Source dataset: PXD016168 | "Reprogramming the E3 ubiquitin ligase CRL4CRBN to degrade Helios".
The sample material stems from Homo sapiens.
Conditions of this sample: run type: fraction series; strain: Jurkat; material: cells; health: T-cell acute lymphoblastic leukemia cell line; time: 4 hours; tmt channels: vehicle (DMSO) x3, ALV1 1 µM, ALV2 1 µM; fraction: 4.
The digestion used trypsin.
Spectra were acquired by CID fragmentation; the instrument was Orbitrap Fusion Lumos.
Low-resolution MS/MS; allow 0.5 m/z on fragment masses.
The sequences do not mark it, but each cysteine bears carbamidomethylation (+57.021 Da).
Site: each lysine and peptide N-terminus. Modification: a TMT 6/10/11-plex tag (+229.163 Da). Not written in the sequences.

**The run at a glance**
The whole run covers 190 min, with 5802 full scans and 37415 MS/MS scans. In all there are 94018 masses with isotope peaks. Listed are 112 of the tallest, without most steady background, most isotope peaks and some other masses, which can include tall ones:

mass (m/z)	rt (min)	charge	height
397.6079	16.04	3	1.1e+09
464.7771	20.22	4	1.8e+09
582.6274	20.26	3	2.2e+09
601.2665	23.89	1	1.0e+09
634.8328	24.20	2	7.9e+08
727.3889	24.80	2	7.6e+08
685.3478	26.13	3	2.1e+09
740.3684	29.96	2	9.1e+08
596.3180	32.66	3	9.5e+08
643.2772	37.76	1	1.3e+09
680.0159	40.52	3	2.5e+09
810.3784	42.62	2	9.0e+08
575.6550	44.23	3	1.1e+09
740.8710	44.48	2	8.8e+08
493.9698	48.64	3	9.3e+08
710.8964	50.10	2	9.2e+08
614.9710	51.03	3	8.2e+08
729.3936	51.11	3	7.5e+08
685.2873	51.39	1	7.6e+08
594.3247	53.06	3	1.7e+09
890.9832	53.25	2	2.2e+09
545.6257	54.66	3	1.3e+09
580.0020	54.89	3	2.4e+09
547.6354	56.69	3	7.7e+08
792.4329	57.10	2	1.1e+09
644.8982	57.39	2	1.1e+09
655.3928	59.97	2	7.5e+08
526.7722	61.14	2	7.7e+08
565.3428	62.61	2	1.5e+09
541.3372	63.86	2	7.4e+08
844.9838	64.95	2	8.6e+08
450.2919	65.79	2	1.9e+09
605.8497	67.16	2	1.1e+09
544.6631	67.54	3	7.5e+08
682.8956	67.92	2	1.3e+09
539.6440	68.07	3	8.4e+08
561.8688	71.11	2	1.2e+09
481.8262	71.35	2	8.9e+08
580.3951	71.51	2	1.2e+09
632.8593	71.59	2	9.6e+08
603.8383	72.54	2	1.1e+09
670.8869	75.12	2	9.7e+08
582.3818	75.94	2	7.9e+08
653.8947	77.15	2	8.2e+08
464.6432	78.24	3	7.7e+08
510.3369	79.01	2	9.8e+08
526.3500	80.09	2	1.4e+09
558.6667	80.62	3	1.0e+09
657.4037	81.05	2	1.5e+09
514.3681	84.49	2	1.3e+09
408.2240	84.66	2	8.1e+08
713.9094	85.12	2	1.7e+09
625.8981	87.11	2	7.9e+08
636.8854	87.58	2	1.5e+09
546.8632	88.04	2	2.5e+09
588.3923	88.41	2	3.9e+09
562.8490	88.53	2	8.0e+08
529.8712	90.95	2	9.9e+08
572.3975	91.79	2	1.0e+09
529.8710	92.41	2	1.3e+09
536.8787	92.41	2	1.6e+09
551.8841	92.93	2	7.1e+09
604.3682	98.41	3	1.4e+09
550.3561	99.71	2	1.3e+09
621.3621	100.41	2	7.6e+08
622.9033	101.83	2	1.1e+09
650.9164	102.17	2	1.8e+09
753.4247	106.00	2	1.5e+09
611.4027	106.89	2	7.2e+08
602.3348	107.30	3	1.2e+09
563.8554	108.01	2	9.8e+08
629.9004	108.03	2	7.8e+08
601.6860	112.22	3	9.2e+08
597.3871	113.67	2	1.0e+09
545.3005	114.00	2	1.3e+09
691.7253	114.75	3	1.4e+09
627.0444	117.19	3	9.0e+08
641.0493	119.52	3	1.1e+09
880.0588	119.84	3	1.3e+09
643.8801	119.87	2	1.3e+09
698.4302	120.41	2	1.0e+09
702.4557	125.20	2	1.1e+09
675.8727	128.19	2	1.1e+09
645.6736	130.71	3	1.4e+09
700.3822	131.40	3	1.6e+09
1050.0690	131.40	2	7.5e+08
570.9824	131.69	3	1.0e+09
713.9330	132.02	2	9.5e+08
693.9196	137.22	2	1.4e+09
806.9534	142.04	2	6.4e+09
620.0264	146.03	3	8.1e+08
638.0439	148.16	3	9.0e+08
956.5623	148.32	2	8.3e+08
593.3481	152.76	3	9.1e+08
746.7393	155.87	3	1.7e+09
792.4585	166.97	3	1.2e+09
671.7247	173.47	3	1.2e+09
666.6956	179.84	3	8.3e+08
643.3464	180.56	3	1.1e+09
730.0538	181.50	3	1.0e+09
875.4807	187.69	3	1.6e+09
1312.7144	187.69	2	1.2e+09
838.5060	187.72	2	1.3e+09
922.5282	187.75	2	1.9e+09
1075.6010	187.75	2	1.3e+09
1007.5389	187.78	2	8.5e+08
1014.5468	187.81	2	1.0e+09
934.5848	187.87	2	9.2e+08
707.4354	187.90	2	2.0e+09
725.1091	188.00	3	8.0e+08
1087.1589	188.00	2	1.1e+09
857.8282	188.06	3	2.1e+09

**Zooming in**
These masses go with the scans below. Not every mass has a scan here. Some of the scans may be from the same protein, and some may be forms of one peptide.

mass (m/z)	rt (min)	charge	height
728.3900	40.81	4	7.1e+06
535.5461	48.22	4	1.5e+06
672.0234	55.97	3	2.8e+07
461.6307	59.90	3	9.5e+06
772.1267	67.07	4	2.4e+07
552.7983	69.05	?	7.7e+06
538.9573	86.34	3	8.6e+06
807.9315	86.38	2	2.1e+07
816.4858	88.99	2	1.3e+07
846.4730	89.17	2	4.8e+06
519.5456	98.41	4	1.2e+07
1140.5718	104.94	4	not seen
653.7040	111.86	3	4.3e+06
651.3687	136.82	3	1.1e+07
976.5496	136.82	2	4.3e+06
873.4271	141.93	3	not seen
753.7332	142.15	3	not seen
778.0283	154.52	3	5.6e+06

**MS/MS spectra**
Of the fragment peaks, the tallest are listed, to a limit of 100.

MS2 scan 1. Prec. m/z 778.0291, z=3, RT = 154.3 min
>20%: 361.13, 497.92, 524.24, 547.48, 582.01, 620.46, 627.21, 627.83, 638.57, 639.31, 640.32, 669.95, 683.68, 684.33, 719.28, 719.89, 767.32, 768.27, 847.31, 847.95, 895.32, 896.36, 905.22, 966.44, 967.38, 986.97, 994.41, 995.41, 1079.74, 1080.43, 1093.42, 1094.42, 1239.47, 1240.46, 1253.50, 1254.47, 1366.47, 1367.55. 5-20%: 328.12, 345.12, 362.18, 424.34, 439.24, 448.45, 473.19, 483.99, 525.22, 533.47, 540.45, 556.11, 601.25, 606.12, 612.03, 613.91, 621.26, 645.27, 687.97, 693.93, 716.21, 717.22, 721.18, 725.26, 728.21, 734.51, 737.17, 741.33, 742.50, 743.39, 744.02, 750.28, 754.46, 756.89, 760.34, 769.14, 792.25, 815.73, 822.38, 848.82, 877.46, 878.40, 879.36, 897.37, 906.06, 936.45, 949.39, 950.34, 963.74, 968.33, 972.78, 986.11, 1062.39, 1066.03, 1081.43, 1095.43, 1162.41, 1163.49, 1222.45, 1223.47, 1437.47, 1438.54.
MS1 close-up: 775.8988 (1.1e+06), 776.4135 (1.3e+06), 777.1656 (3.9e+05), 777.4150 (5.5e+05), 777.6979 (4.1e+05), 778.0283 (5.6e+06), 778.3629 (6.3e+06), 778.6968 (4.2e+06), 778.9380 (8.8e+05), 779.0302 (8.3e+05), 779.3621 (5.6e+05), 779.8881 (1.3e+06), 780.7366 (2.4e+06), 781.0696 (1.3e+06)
Candidate sequences:
1. VDDCQFVCIAQQDYWR | 99%
Annotation:
361.13	y2+
362.18	y2+ M+1
524.24	y3+
525.22	y3+ M+1
540.45	y8++
620.46	y9++
627.21	b8++
639.31	y4+
640.32	y4+ M+1
669.95	y10++
683.68	b9++
719.28	b4+ or b10++
743.39	y11++
750.28	y5-NH3+
767.32	y5+
768.27	y5+ M+1
847.31	b5+
878.40	y13-H2O++ or y6-NH3+
895.32	y6+
905.22	b13++
949.39	y7-NH3+
950.34	y7-NH3+ M+1
966.44	y7+
994.41	b6+
995.41	b6+ M+1
1079.74	b15++
1093.42	b7+
1222.45	y9-NH3+
1223.47	y9-NH3+ M+1
1239.47	y9+
1253.50	b8+
1366.47	b9+

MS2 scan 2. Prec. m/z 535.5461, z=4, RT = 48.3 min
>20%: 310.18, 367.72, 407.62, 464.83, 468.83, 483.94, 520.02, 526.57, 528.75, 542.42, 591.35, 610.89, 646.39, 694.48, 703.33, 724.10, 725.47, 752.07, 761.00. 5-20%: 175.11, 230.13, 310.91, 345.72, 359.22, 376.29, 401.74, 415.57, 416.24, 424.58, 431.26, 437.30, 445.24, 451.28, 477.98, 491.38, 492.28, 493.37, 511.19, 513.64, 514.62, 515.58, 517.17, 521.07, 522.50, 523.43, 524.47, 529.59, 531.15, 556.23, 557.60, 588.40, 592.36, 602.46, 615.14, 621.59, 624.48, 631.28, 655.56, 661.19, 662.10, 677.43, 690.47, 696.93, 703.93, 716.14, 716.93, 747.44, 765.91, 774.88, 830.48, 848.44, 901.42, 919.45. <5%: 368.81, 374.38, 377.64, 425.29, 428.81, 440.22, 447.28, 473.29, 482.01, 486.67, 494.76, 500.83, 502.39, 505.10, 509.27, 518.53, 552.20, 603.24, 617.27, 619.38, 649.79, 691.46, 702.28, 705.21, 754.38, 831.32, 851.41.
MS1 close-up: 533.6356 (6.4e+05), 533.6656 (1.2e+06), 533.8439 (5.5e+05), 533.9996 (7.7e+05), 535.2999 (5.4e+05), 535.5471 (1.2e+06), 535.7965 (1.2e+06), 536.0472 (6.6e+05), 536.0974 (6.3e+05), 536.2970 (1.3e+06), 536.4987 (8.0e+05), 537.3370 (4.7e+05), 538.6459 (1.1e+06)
Candidate sequences:
1. VYVVGTAHFSDDSKR | 99%
Annotation:
175.11	y1+
310.18	y3++
367.72	y4++
407.62	y8+++
468.83	y6++
492.28	b2+
493.37	b2+ M+1
517.17	y12+++
520.02	b8-H2O++
528.75	b8++
542.42	y7++
591.35	b3+
592.36	b3+ M+1
610.89	y8++
619.38	y3+
690.47	b4+
691.46	b4+ M+1
694.48	b11-H2O++
696.93	y10++
703.33	b11++
725.47	y11++
747.44	b5+
752.07	b12-H2O++
761.00	b12++
774.88	y12++
830.48	b6-H2O+
831.32	b6-H2O+ M+1
848.44	b6+
919.45	b7+ or y6-NH3+

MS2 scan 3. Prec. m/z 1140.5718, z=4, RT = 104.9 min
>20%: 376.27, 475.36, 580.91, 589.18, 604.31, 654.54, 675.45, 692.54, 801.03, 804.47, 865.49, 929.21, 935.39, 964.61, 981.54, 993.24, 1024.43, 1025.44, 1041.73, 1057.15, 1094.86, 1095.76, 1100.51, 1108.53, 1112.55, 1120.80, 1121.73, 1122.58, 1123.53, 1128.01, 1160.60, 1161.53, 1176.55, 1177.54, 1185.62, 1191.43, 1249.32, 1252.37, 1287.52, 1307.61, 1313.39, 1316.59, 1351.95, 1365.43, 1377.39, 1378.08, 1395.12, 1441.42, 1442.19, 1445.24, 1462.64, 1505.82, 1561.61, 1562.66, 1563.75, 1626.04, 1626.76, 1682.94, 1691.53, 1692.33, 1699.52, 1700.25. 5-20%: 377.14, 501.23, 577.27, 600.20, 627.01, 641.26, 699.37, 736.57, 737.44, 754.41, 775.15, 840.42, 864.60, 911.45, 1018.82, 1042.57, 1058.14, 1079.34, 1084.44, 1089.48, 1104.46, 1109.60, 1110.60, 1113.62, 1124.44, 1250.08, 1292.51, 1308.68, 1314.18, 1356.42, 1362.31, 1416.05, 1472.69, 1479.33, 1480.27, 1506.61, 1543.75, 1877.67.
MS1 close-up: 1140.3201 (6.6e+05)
Candidate sequences: no reliable match

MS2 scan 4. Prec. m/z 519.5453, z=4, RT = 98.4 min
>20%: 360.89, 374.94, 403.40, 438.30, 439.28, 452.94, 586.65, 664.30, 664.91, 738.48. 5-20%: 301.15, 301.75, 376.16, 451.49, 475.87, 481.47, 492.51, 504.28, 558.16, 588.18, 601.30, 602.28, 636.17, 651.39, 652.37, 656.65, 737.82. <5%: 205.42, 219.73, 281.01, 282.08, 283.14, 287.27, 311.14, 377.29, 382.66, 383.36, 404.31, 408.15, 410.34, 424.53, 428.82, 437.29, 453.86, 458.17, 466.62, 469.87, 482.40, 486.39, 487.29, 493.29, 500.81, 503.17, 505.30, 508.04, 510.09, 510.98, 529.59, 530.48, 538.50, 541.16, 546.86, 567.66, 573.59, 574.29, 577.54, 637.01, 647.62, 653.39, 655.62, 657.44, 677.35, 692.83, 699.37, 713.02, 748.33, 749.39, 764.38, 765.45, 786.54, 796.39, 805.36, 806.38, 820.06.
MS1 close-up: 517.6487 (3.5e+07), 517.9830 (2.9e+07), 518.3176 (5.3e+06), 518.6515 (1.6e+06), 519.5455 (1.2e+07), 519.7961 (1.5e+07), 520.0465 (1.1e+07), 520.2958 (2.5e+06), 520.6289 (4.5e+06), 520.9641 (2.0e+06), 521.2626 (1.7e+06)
Candidate sequences:
1. AHYFGVGGGVHLFQK | 99%
Annotation:
301.15	b1+
374.94	b4++
403.40	b5++
438.30	b2+
439.28	b2+ M+1
451.49	y5++
452.94	b6++
475.87	b12+++
481.47	b7++
504.28	y2+
505.30	y2+ M+1
538.50	b9++
558.16	y8++
586.65	y9++
601.30	b3+
602.28	b3+ M+1
636.17	y10++
651.39	y3+
652.37	y3+ M+1
656.65	b11++
664.30	y11++
737.82	y12++
764.38	y4+
805.36	b5+

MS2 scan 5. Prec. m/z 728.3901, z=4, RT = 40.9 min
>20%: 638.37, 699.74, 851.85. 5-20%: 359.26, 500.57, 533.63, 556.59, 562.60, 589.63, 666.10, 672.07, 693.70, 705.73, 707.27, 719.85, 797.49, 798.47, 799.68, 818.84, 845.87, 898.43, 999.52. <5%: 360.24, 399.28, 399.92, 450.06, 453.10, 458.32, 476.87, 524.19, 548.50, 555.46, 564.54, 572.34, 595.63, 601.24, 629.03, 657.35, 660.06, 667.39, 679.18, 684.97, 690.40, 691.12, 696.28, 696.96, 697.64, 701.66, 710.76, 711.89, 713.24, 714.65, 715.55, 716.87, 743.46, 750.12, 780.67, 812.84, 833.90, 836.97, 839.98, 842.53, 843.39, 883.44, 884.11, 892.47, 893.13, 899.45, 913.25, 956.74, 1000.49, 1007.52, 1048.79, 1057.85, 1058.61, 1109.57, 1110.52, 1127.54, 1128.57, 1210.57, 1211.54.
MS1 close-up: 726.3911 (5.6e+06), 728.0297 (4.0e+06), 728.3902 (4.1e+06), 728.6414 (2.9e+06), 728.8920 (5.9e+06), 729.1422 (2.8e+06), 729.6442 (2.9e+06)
Candidate sequences:
1. SVLHPPGSGSHAAAVSVQTTPQNVPSR | 99%
Annotation:
359.26	y3+
360.24	y3+ M+1
500.57	b14+++ or y9++
533.63	b15+++
638.37	a4+ or b18+++
672.07	b19+++
705.73	b20+++ or b13-H2O++
797.49	y7+
798.47	y7+ M+1
842.53	b6-H2O+
843.39	b6-H2O+ M+1
851.85	b24+++
898.43	y8+
956.74	b18++
999.52	y9+
1000.49	y9+ M+1
1127.54	y10+
1128.57	y10+ M+1

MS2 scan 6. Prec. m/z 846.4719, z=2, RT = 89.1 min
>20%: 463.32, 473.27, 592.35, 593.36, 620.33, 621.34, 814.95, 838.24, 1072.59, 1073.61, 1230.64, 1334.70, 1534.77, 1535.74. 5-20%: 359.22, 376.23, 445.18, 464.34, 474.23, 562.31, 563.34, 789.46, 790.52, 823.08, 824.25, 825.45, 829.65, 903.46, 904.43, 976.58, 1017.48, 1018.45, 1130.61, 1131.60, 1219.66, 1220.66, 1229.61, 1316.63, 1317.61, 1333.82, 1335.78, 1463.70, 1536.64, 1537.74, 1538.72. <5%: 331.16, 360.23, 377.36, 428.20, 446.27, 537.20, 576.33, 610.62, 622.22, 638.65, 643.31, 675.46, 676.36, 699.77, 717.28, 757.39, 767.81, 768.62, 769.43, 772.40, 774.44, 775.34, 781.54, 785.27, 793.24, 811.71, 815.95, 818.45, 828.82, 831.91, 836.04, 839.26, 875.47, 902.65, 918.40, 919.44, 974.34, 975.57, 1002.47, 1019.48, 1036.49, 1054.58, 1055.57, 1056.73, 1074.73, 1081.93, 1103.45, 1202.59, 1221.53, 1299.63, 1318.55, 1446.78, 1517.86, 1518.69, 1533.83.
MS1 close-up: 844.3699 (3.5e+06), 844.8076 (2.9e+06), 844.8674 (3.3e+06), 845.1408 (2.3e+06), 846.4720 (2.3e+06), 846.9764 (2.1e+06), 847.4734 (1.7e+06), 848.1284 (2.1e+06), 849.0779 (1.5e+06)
Candidate sequences:
1. ENFPGENIVSK | 99%
Annotation:
331.16	a1+
359.22	b1+
360.23	b1+ M+1
376.23	y1+
377.36	y1+ M+1
463.32	y2+
464.34	y2+ M+1
473.27	b2+
474.23	b2+ M+1
562.31	y3+
592.35	a3+
620.33	b3+
675.46	y4+
717.28	b4+
757.39	b5-NH3+
772.40	y5-NH3+
774.44	b5+
775.34	b5+ M+1
789.46	y5+
790.52	y5+ M+1
903.46	b6+
975.57	y7+
1017.48	b7+
1054.58	y8-H2O+
1055.57	y8-NH3+
1056.73	y8-NH3+ M+1
1072.59	y8+
1130.61	b8+
1202.59	y9-NH3+
1219.66	y9+
1229.61	b9+
1299.63	b10-NH3+
1316.63	b10+
1333.82	y10+

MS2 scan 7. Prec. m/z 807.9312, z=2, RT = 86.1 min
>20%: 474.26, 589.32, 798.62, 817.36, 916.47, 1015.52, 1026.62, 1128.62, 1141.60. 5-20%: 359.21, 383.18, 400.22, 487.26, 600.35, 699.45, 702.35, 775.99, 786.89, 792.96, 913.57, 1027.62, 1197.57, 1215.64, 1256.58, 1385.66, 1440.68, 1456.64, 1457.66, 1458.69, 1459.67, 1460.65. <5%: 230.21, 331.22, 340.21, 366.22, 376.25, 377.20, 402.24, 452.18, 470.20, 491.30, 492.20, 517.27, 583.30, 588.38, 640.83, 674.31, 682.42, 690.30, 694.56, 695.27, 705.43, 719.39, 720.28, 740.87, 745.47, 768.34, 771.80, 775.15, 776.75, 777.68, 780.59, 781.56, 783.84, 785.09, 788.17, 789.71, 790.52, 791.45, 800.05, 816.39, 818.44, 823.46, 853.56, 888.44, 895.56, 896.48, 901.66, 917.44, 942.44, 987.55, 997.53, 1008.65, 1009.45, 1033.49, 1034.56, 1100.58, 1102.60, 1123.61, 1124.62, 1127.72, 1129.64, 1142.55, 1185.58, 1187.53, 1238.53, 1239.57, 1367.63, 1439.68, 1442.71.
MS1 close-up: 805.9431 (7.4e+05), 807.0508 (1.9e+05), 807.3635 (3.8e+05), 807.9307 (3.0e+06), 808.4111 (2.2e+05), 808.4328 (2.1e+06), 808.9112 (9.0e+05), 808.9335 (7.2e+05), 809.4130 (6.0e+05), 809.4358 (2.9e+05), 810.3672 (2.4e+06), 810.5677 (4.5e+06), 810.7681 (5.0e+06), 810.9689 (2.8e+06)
Candidate sequences:
1. EDDLDVVLSPQR | 99%
Annotation:
331.22	a1+
359.21	b1+
383.18	y3-NH3+
400.22	y3+
470.20	y4-NH3+
474.26	b2+
487.26	y4+
589.32	b3+
600.35	y5+
699.45	y6+
702.35	b4+
780.59	y7-H2O+
798.62	y7+
817.36	b5+
818.44	b5+ M+1
896.48	y8-NH3+
913.57	y8+
916.47	b6+
917.44	b6+ M+1
987.55	a7+
1015.52	b7+
1026.62	y9+
1027.62	y9+ M+1
1123.61	y10-H2O+
1128.62	b8+
1129.64	b8+ M+1
1141.60	y10+
1142.55	y10+ M+1
1197.57	b9-H2O+
1215.64	b9+
1256.58	y11+
1440.68	b11+

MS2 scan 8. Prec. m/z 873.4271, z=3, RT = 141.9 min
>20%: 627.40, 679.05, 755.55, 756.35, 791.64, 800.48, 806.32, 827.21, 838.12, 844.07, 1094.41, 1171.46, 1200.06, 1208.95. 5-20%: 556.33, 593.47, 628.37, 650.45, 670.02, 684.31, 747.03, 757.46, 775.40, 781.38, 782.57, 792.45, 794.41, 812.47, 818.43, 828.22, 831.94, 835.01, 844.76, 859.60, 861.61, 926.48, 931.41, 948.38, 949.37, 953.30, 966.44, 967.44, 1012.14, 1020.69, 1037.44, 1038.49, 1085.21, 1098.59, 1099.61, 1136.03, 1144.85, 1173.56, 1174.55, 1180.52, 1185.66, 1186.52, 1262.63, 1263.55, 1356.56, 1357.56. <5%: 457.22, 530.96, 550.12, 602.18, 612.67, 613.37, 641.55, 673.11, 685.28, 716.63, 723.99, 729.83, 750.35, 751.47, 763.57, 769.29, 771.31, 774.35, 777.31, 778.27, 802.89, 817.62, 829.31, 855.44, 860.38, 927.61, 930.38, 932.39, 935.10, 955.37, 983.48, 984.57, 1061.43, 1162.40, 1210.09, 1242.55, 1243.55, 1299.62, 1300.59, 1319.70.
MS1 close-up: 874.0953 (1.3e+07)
Candidate sequences:
1. LNVAGAGGGGDSGGGPGAATDGNFTAGLA | 90%
Annotation:
457.22	b2+
556.33	b3+
593.47	b12++
627.40	b4+
628.37	b4+ M+1
650.45	b14++
679.05	b15++
684.31	b5+
750.35	y8+
755.55	b6+
791.64	b18++
812.47	b7+
827.21	b19++
926.48	b9+
948.38	y10-H2O+
949.37	y10-H2O+ M+1
983.48	b10+
1020.69	b23++
1037.44	y11+
1038.49	y11+ M+1
1085.21	b24-H2O++
1094.41	b24++
1098.59	b11+
1099.61	b11+ M+1
1144.85	b25++
1180.52	b26++
1185.66	b12+
1208.95	b27++
1242.55	b13+
1262.63	y14+
1299.62	b14+
1300.59	b14+ M+1
1319.70	y15+
1356.56	b15+
1357.56	b15+ M+1

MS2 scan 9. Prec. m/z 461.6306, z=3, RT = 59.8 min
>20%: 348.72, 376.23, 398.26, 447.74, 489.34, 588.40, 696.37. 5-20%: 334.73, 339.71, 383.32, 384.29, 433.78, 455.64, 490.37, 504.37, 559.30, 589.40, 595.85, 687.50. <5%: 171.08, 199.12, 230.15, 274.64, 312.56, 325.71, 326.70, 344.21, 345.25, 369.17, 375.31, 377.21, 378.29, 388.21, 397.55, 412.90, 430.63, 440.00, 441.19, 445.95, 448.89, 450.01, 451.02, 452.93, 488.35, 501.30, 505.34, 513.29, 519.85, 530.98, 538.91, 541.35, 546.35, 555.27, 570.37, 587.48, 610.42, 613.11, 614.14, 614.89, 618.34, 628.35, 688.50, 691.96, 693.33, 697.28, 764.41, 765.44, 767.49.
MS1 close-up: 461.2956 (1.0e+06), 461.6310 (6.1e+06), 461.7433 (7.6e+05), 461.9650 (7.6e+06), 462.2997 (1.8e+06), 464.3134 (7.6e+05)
Candidate sequences:
1. DITHVVLK | 99%
Annotation:
339.71	b4-H2O++
345.25	b1+
348.72	b4++
376.23	y1+
377.21	y1+ M+1
398.26	b5++
412.90	y5++
447.74	b6++
489.34	y2+
490.37	y2+ M+1
504.37	b7++
519.85	y7++
541.35	b3-H2O+
559.30	b3+
588.40	y3+
589.40	y3+ M+1
687.50	y4+
688.50	y4+ M+1
696.37	b4+
697.28	b4+ M+1

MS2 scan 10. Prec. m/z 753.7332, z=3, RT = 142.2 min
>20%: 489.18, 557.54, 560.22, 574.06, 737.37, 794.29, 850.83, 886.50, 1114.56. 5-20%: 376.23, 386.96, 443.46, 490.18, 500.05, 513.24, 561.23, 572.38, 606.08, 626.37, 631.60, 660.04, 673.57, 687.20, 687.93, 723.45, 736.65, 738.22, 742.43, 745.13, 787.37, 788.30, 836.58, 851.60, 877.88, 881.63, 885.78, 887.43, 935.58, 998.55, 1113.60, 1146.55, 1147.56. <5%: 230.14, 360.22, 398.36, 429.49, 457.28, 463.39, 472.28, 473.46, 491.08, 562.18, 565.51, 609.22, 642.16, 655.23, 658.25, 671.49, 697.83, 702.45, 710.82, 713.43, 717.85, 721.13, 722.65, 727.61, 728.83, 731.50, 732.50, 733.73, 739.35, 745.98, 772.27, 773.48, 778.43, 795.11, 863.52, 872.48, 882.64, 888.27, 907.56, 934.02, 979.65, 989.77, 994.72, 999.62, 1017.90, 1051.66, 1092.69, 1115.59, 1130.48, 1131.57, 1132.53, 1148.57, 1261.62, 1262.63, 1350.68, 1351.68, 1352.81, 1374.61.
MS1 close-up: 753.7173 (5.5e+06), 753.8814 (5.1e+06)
Candidate sequences:
1. IHEYLLDPYVNLAPGCR | 99%
Annotation:
443.46	b5++
489.18	y4+
490.18	y4+ M+1
557.54	b7++
560.22	y5+
561.23	y5+ M+1
574.06	y10++
737.37	b10++
787.37	y7+
794.29	b11++
850.83	b12++
885.78	b13++
998.55	b6+
999.62	b6+ M+1
1113.60	b7+
1146.55	y10+
1261.62	y11+
1374.61	y12+

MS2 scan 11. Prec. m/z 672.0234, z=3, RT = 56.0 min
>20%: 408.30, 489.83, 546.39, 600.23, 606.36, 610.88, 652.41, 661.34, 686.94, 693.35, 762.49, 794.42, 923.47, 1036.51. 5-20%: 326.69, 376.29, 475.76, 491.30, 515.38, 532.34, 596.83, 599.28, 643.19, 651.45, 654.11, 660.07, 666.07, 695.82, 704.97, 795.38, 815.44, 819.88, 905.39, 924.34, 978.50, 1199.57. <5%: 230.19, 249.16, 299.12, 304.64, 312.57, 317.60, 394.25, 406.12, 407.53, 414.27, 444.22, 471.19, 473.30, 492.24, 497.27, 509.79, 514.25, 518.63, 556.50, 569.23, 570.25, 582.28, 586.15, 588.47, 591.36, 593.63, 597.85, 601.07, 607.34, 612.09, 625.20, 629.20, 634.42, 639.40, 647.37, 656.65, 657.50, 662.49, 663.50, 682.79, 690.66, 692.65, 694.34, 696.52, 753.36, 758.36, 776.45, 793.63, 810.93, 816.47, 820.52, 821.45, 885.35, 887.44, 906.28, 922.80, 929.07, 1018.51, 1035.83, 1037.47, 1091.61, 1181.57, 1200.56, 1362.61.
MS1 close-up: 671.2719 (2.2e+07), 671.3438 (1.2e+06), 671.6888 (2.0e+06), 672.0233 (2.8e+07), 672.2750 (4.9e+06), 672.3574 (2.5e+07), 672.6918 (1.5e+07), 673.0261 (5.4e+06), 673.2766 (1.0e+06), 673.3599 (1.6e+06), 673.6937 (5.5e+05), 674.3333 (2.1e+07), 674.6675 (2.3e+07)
Candidate sequences:
1. AITHYYIETSDDK | 99%
Annotation:
326.69	b4++
376.29	y1+
408.30	b5++
489.83	b6++
491.30	y2+
492.24	y2+ M+1
497.27	b3-H2O+
509.79	y7-H2O++
515.38	b3+
546.39	b7++
591.36	y8-H2O++
600.23	y8++
606.36	y3+
607.34	y3+ M+1
610.88	b8++
652.41	b4+
661.34	b9++
666.07	p-H2O+++
693.35	y4+
694.34	y4+ M+1
695.82	b10-H2O++
704.97	b10++
753.36	b11-H2O++
762.49	b11++
776.45	y5-H2O+
794.42	y5+
795.38	y5+ M+1
810.93	b12-H2O++
815.44	b5+
816.47	b5+ M+1
819.88	b12++
905.39	y6-H2O+
906.28	y6-H2O+ M+1
923.47	y6+
924.34	y6+ M+1
978.50	b6+
1018.51	y7-H2O+
1036.51	y7+
1037.47	y7+ M+1
1091.61	b7+
1199.57	y8+
1200.56	y8+ M+1

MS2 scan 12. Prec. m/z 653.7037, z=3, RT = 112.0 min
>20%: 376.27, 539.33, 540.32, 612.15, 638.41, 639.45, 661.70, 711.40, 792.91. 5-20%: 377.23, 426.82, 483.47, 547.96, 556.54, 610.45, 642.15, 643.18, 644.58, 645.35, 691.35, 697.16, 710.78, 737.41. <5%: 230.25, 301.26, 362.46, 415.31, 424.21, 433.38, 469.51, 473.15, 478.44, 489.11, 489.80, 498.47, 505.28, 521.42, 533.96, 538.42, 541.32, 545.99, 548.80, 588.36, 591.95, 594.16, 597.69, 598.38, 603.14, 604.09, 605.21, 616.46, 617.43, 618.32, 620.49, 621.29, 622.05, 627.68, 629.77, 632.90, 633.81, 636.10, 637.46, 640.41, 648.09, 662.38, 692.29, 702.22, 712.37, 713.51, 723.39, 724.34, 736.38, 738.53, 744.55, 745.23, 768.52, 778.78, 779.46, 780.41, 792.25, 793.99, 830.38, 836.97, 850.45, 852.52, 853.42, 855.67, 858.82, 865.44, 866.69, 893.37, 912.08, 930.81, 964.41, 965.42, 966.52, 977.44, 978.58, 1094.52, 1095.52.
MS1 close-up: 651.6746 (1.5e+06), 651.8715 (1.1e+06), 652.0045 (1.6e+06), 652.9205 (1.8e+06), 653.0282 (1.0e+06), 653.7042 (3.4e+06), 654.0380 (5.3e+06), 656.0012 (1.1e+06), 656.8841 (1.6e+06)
Candidate sequences:
1. HNLEELEQVVYK | 99%
Annotation:
376.27	y1+
377.23	y1+ M+1
426.82	b5++
539.33	y2+
547.96	b7++
612.15	b8++
638.41	y3+
661.70	b9++
710.78	b10++
737.41	y4+
792.91	b11++
852.52	b5+
853.42	b5+ M+1
865.44	y5+
965.42	b6+
1094.52	b7+

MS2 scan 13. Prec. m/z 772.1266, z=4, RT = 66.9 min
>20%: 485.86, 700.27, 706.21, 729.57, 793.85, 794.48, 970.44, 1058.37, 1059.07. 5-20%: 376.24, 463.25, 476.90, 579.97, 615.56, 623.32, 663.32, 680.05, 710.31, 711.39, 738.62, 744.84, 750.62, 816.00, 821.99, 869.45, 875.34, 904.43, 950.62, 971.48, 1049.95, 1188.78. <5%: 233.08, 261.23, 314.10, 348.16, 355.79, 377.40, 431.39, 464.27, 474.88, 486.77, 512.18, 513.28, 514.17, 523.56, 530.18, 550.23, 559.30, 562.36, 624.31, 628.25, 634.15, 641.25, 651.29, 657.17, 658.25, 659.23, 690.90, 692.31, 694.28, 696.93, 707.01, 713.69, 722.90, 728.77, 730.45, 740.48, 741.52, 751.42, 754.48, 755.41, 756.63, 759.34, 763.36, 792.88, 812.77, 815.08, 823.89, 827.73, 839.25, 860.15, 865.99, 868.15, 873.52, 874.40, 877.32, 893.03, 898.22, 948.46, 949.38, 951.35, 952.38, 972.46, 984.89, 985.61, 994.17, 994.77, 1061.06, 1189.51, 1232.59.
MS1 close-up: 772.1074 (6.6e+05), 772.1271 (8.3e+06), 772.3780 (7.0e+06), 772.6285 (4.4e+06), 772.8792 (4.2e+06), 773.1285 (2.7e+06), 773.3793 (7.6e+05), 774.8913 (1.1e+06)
Candidate sequences:
1. HTHLDDPIAEVEPTDSEPYSCSK | 99%
Annotation:
376.24	y1+
377.40	y1+ M+1
463.25	y2+
464.27	y2+ M+1
485.86	y6++
623.32	y3+
624.31	y3+ M+1
680.05	b10++
700.27	b4-H2O+ or b17-H2O+++
706.21	b17+++
710.31	y4+
711.39	y4+ M+1
729.57	b11++
750.62	y11++
793.85	b12++
815.08	y12++
821.99	b20+++
893.03	b14++
950.62	b15++
952.38	y6-H2O+
970.44	y6+
971.48	y6+ M+1
994.17	b16++
1058.37	b17++
1188.78	b19++

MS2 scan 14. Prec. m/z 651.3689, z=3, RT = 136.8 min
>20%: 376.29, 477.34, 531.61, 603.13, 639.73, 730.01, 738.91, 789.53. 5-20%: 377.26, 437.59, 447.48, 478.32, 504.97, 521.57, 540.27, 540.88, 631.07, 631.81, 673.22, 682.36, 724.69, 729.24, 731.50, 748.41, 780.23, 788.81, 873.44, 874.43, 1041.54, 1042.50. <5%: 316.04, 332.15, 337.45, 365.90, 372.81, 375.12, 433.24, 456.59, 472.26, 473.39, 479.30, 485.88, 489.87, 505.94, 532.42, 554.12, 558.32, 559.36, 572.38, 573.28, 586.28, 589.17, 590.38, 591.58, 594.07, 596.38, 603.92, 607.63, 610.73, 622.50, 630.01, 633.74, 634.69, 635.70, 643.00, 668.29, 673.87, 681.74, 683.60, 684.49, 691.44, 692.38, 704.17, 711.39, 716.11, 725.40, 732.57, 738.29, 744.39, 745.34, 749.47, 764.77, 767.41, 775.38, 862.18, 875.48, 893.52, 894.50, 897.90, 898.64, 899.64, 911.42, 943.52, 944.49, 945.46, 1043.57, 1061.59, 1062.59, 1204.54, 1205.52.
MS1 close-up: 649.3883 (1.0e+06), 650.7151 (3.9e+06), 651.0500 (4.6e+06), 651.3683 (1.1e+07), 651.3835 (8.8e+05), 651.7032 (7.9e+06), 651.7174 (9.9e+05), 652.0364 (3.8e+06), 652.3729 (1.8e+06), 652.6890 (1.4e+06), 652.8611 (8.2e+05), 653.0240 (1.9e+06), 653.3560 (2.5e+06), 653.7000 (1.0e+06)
Candidate sequences:
1. SLQWEPAYGTLTK | 99%
Annotation:
376.29	y1+
377.26	y1+ M+1
477.34	y2+
478.32	y2+ M+1
521.57	b7++
558.32	b3+
559.36	b3+ M+1
572.38	y3-H2O+
590.38	y3+
603.13	b8++
691.44	y4+
692.38	y4+ M+1
729.24	b11-H2O++
744.39	b4+
745.34	b4+ M+1
748.41	y5+
749.47	y5+ M+1
788.81	b12++
873.44	b5+
1041.54	b7+

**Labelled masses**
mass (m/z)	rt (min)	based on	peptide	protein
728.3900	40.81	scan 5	SVLHPPGSGSHAAAVSVQTTPQNVPSR	EIF4ENIF1
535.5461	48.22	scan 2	VYVVGTAHFSDDSKR	TRABD
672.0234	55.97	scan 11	AITHYYIETSDDK	FHIP2A
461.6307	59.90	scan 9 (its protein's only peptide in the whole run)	DITHVVLK	TYK2 (rests on one peptide)
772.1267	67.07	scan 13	HTHLDDPIAEVEPTDSEPYSCSK	RAPGEF6
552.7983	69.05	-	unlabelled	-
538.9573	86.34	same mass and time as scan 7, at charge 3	EDDLDVVLSPQR	EIF4ENIF1
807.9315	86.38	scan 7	EDDLDVVLSPQR	EIF4ENIF1
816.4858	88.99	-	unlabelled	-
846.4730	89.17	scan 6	ENFPGENIVSK	METTL18
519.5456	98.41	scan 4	AHYFGVGGGVHLFQK	METTL18
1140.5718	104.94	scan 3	unlabelled	-
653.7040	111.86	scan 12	HNLEELEQVVYK	RIGI
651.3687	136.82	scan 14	SLQWEPAYGTLTK	RAPGEF6
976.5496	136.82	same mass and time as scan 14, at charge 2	SLQWEPAYGTLTK	RAPGEF6
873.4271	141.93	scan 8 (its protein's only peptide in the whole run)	LNVAGAGGGGDSGGGPGAATDGNFTAGLA	ZBTB7A (rests on one peptide)
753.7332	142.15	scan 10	IHEYLLDPYVNLAPGCR	FHIP2A
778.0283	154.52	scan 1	VDDCQFVCIAQQDYWR	RAPGEF6

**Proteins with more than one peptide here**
- Scans 1, 13 and 14: 3 peptides of Rap guanine nucleotide exchange factor 6 (RAPGEF6, Q8TEU7). These scans cover residues 363-378, 1131-1143 and 1393-1415 of its 1601 residues.
- Scans 4 and 6: 2 peptides of Histidine protein methyltransferase 1 homolog (METTL18, O95568). These scans cover residues 139-149 and 325-339 of its 372 residues.
- Scans 5 and 7: 2 peptides of Eukaryotic translation initiation factor 4E transporter (EIF4ENIF1, Q9NRA8). These scans cover residues 107-118 and 905-931 of its 985 residues.
- Scans 10 and 11: 2 peptides of FHF complex subunit HOOK interacting protein 2A (FHIP2A, Q5W0V3). These scans cover residues 32-44 and 672-688 of its 765 residues.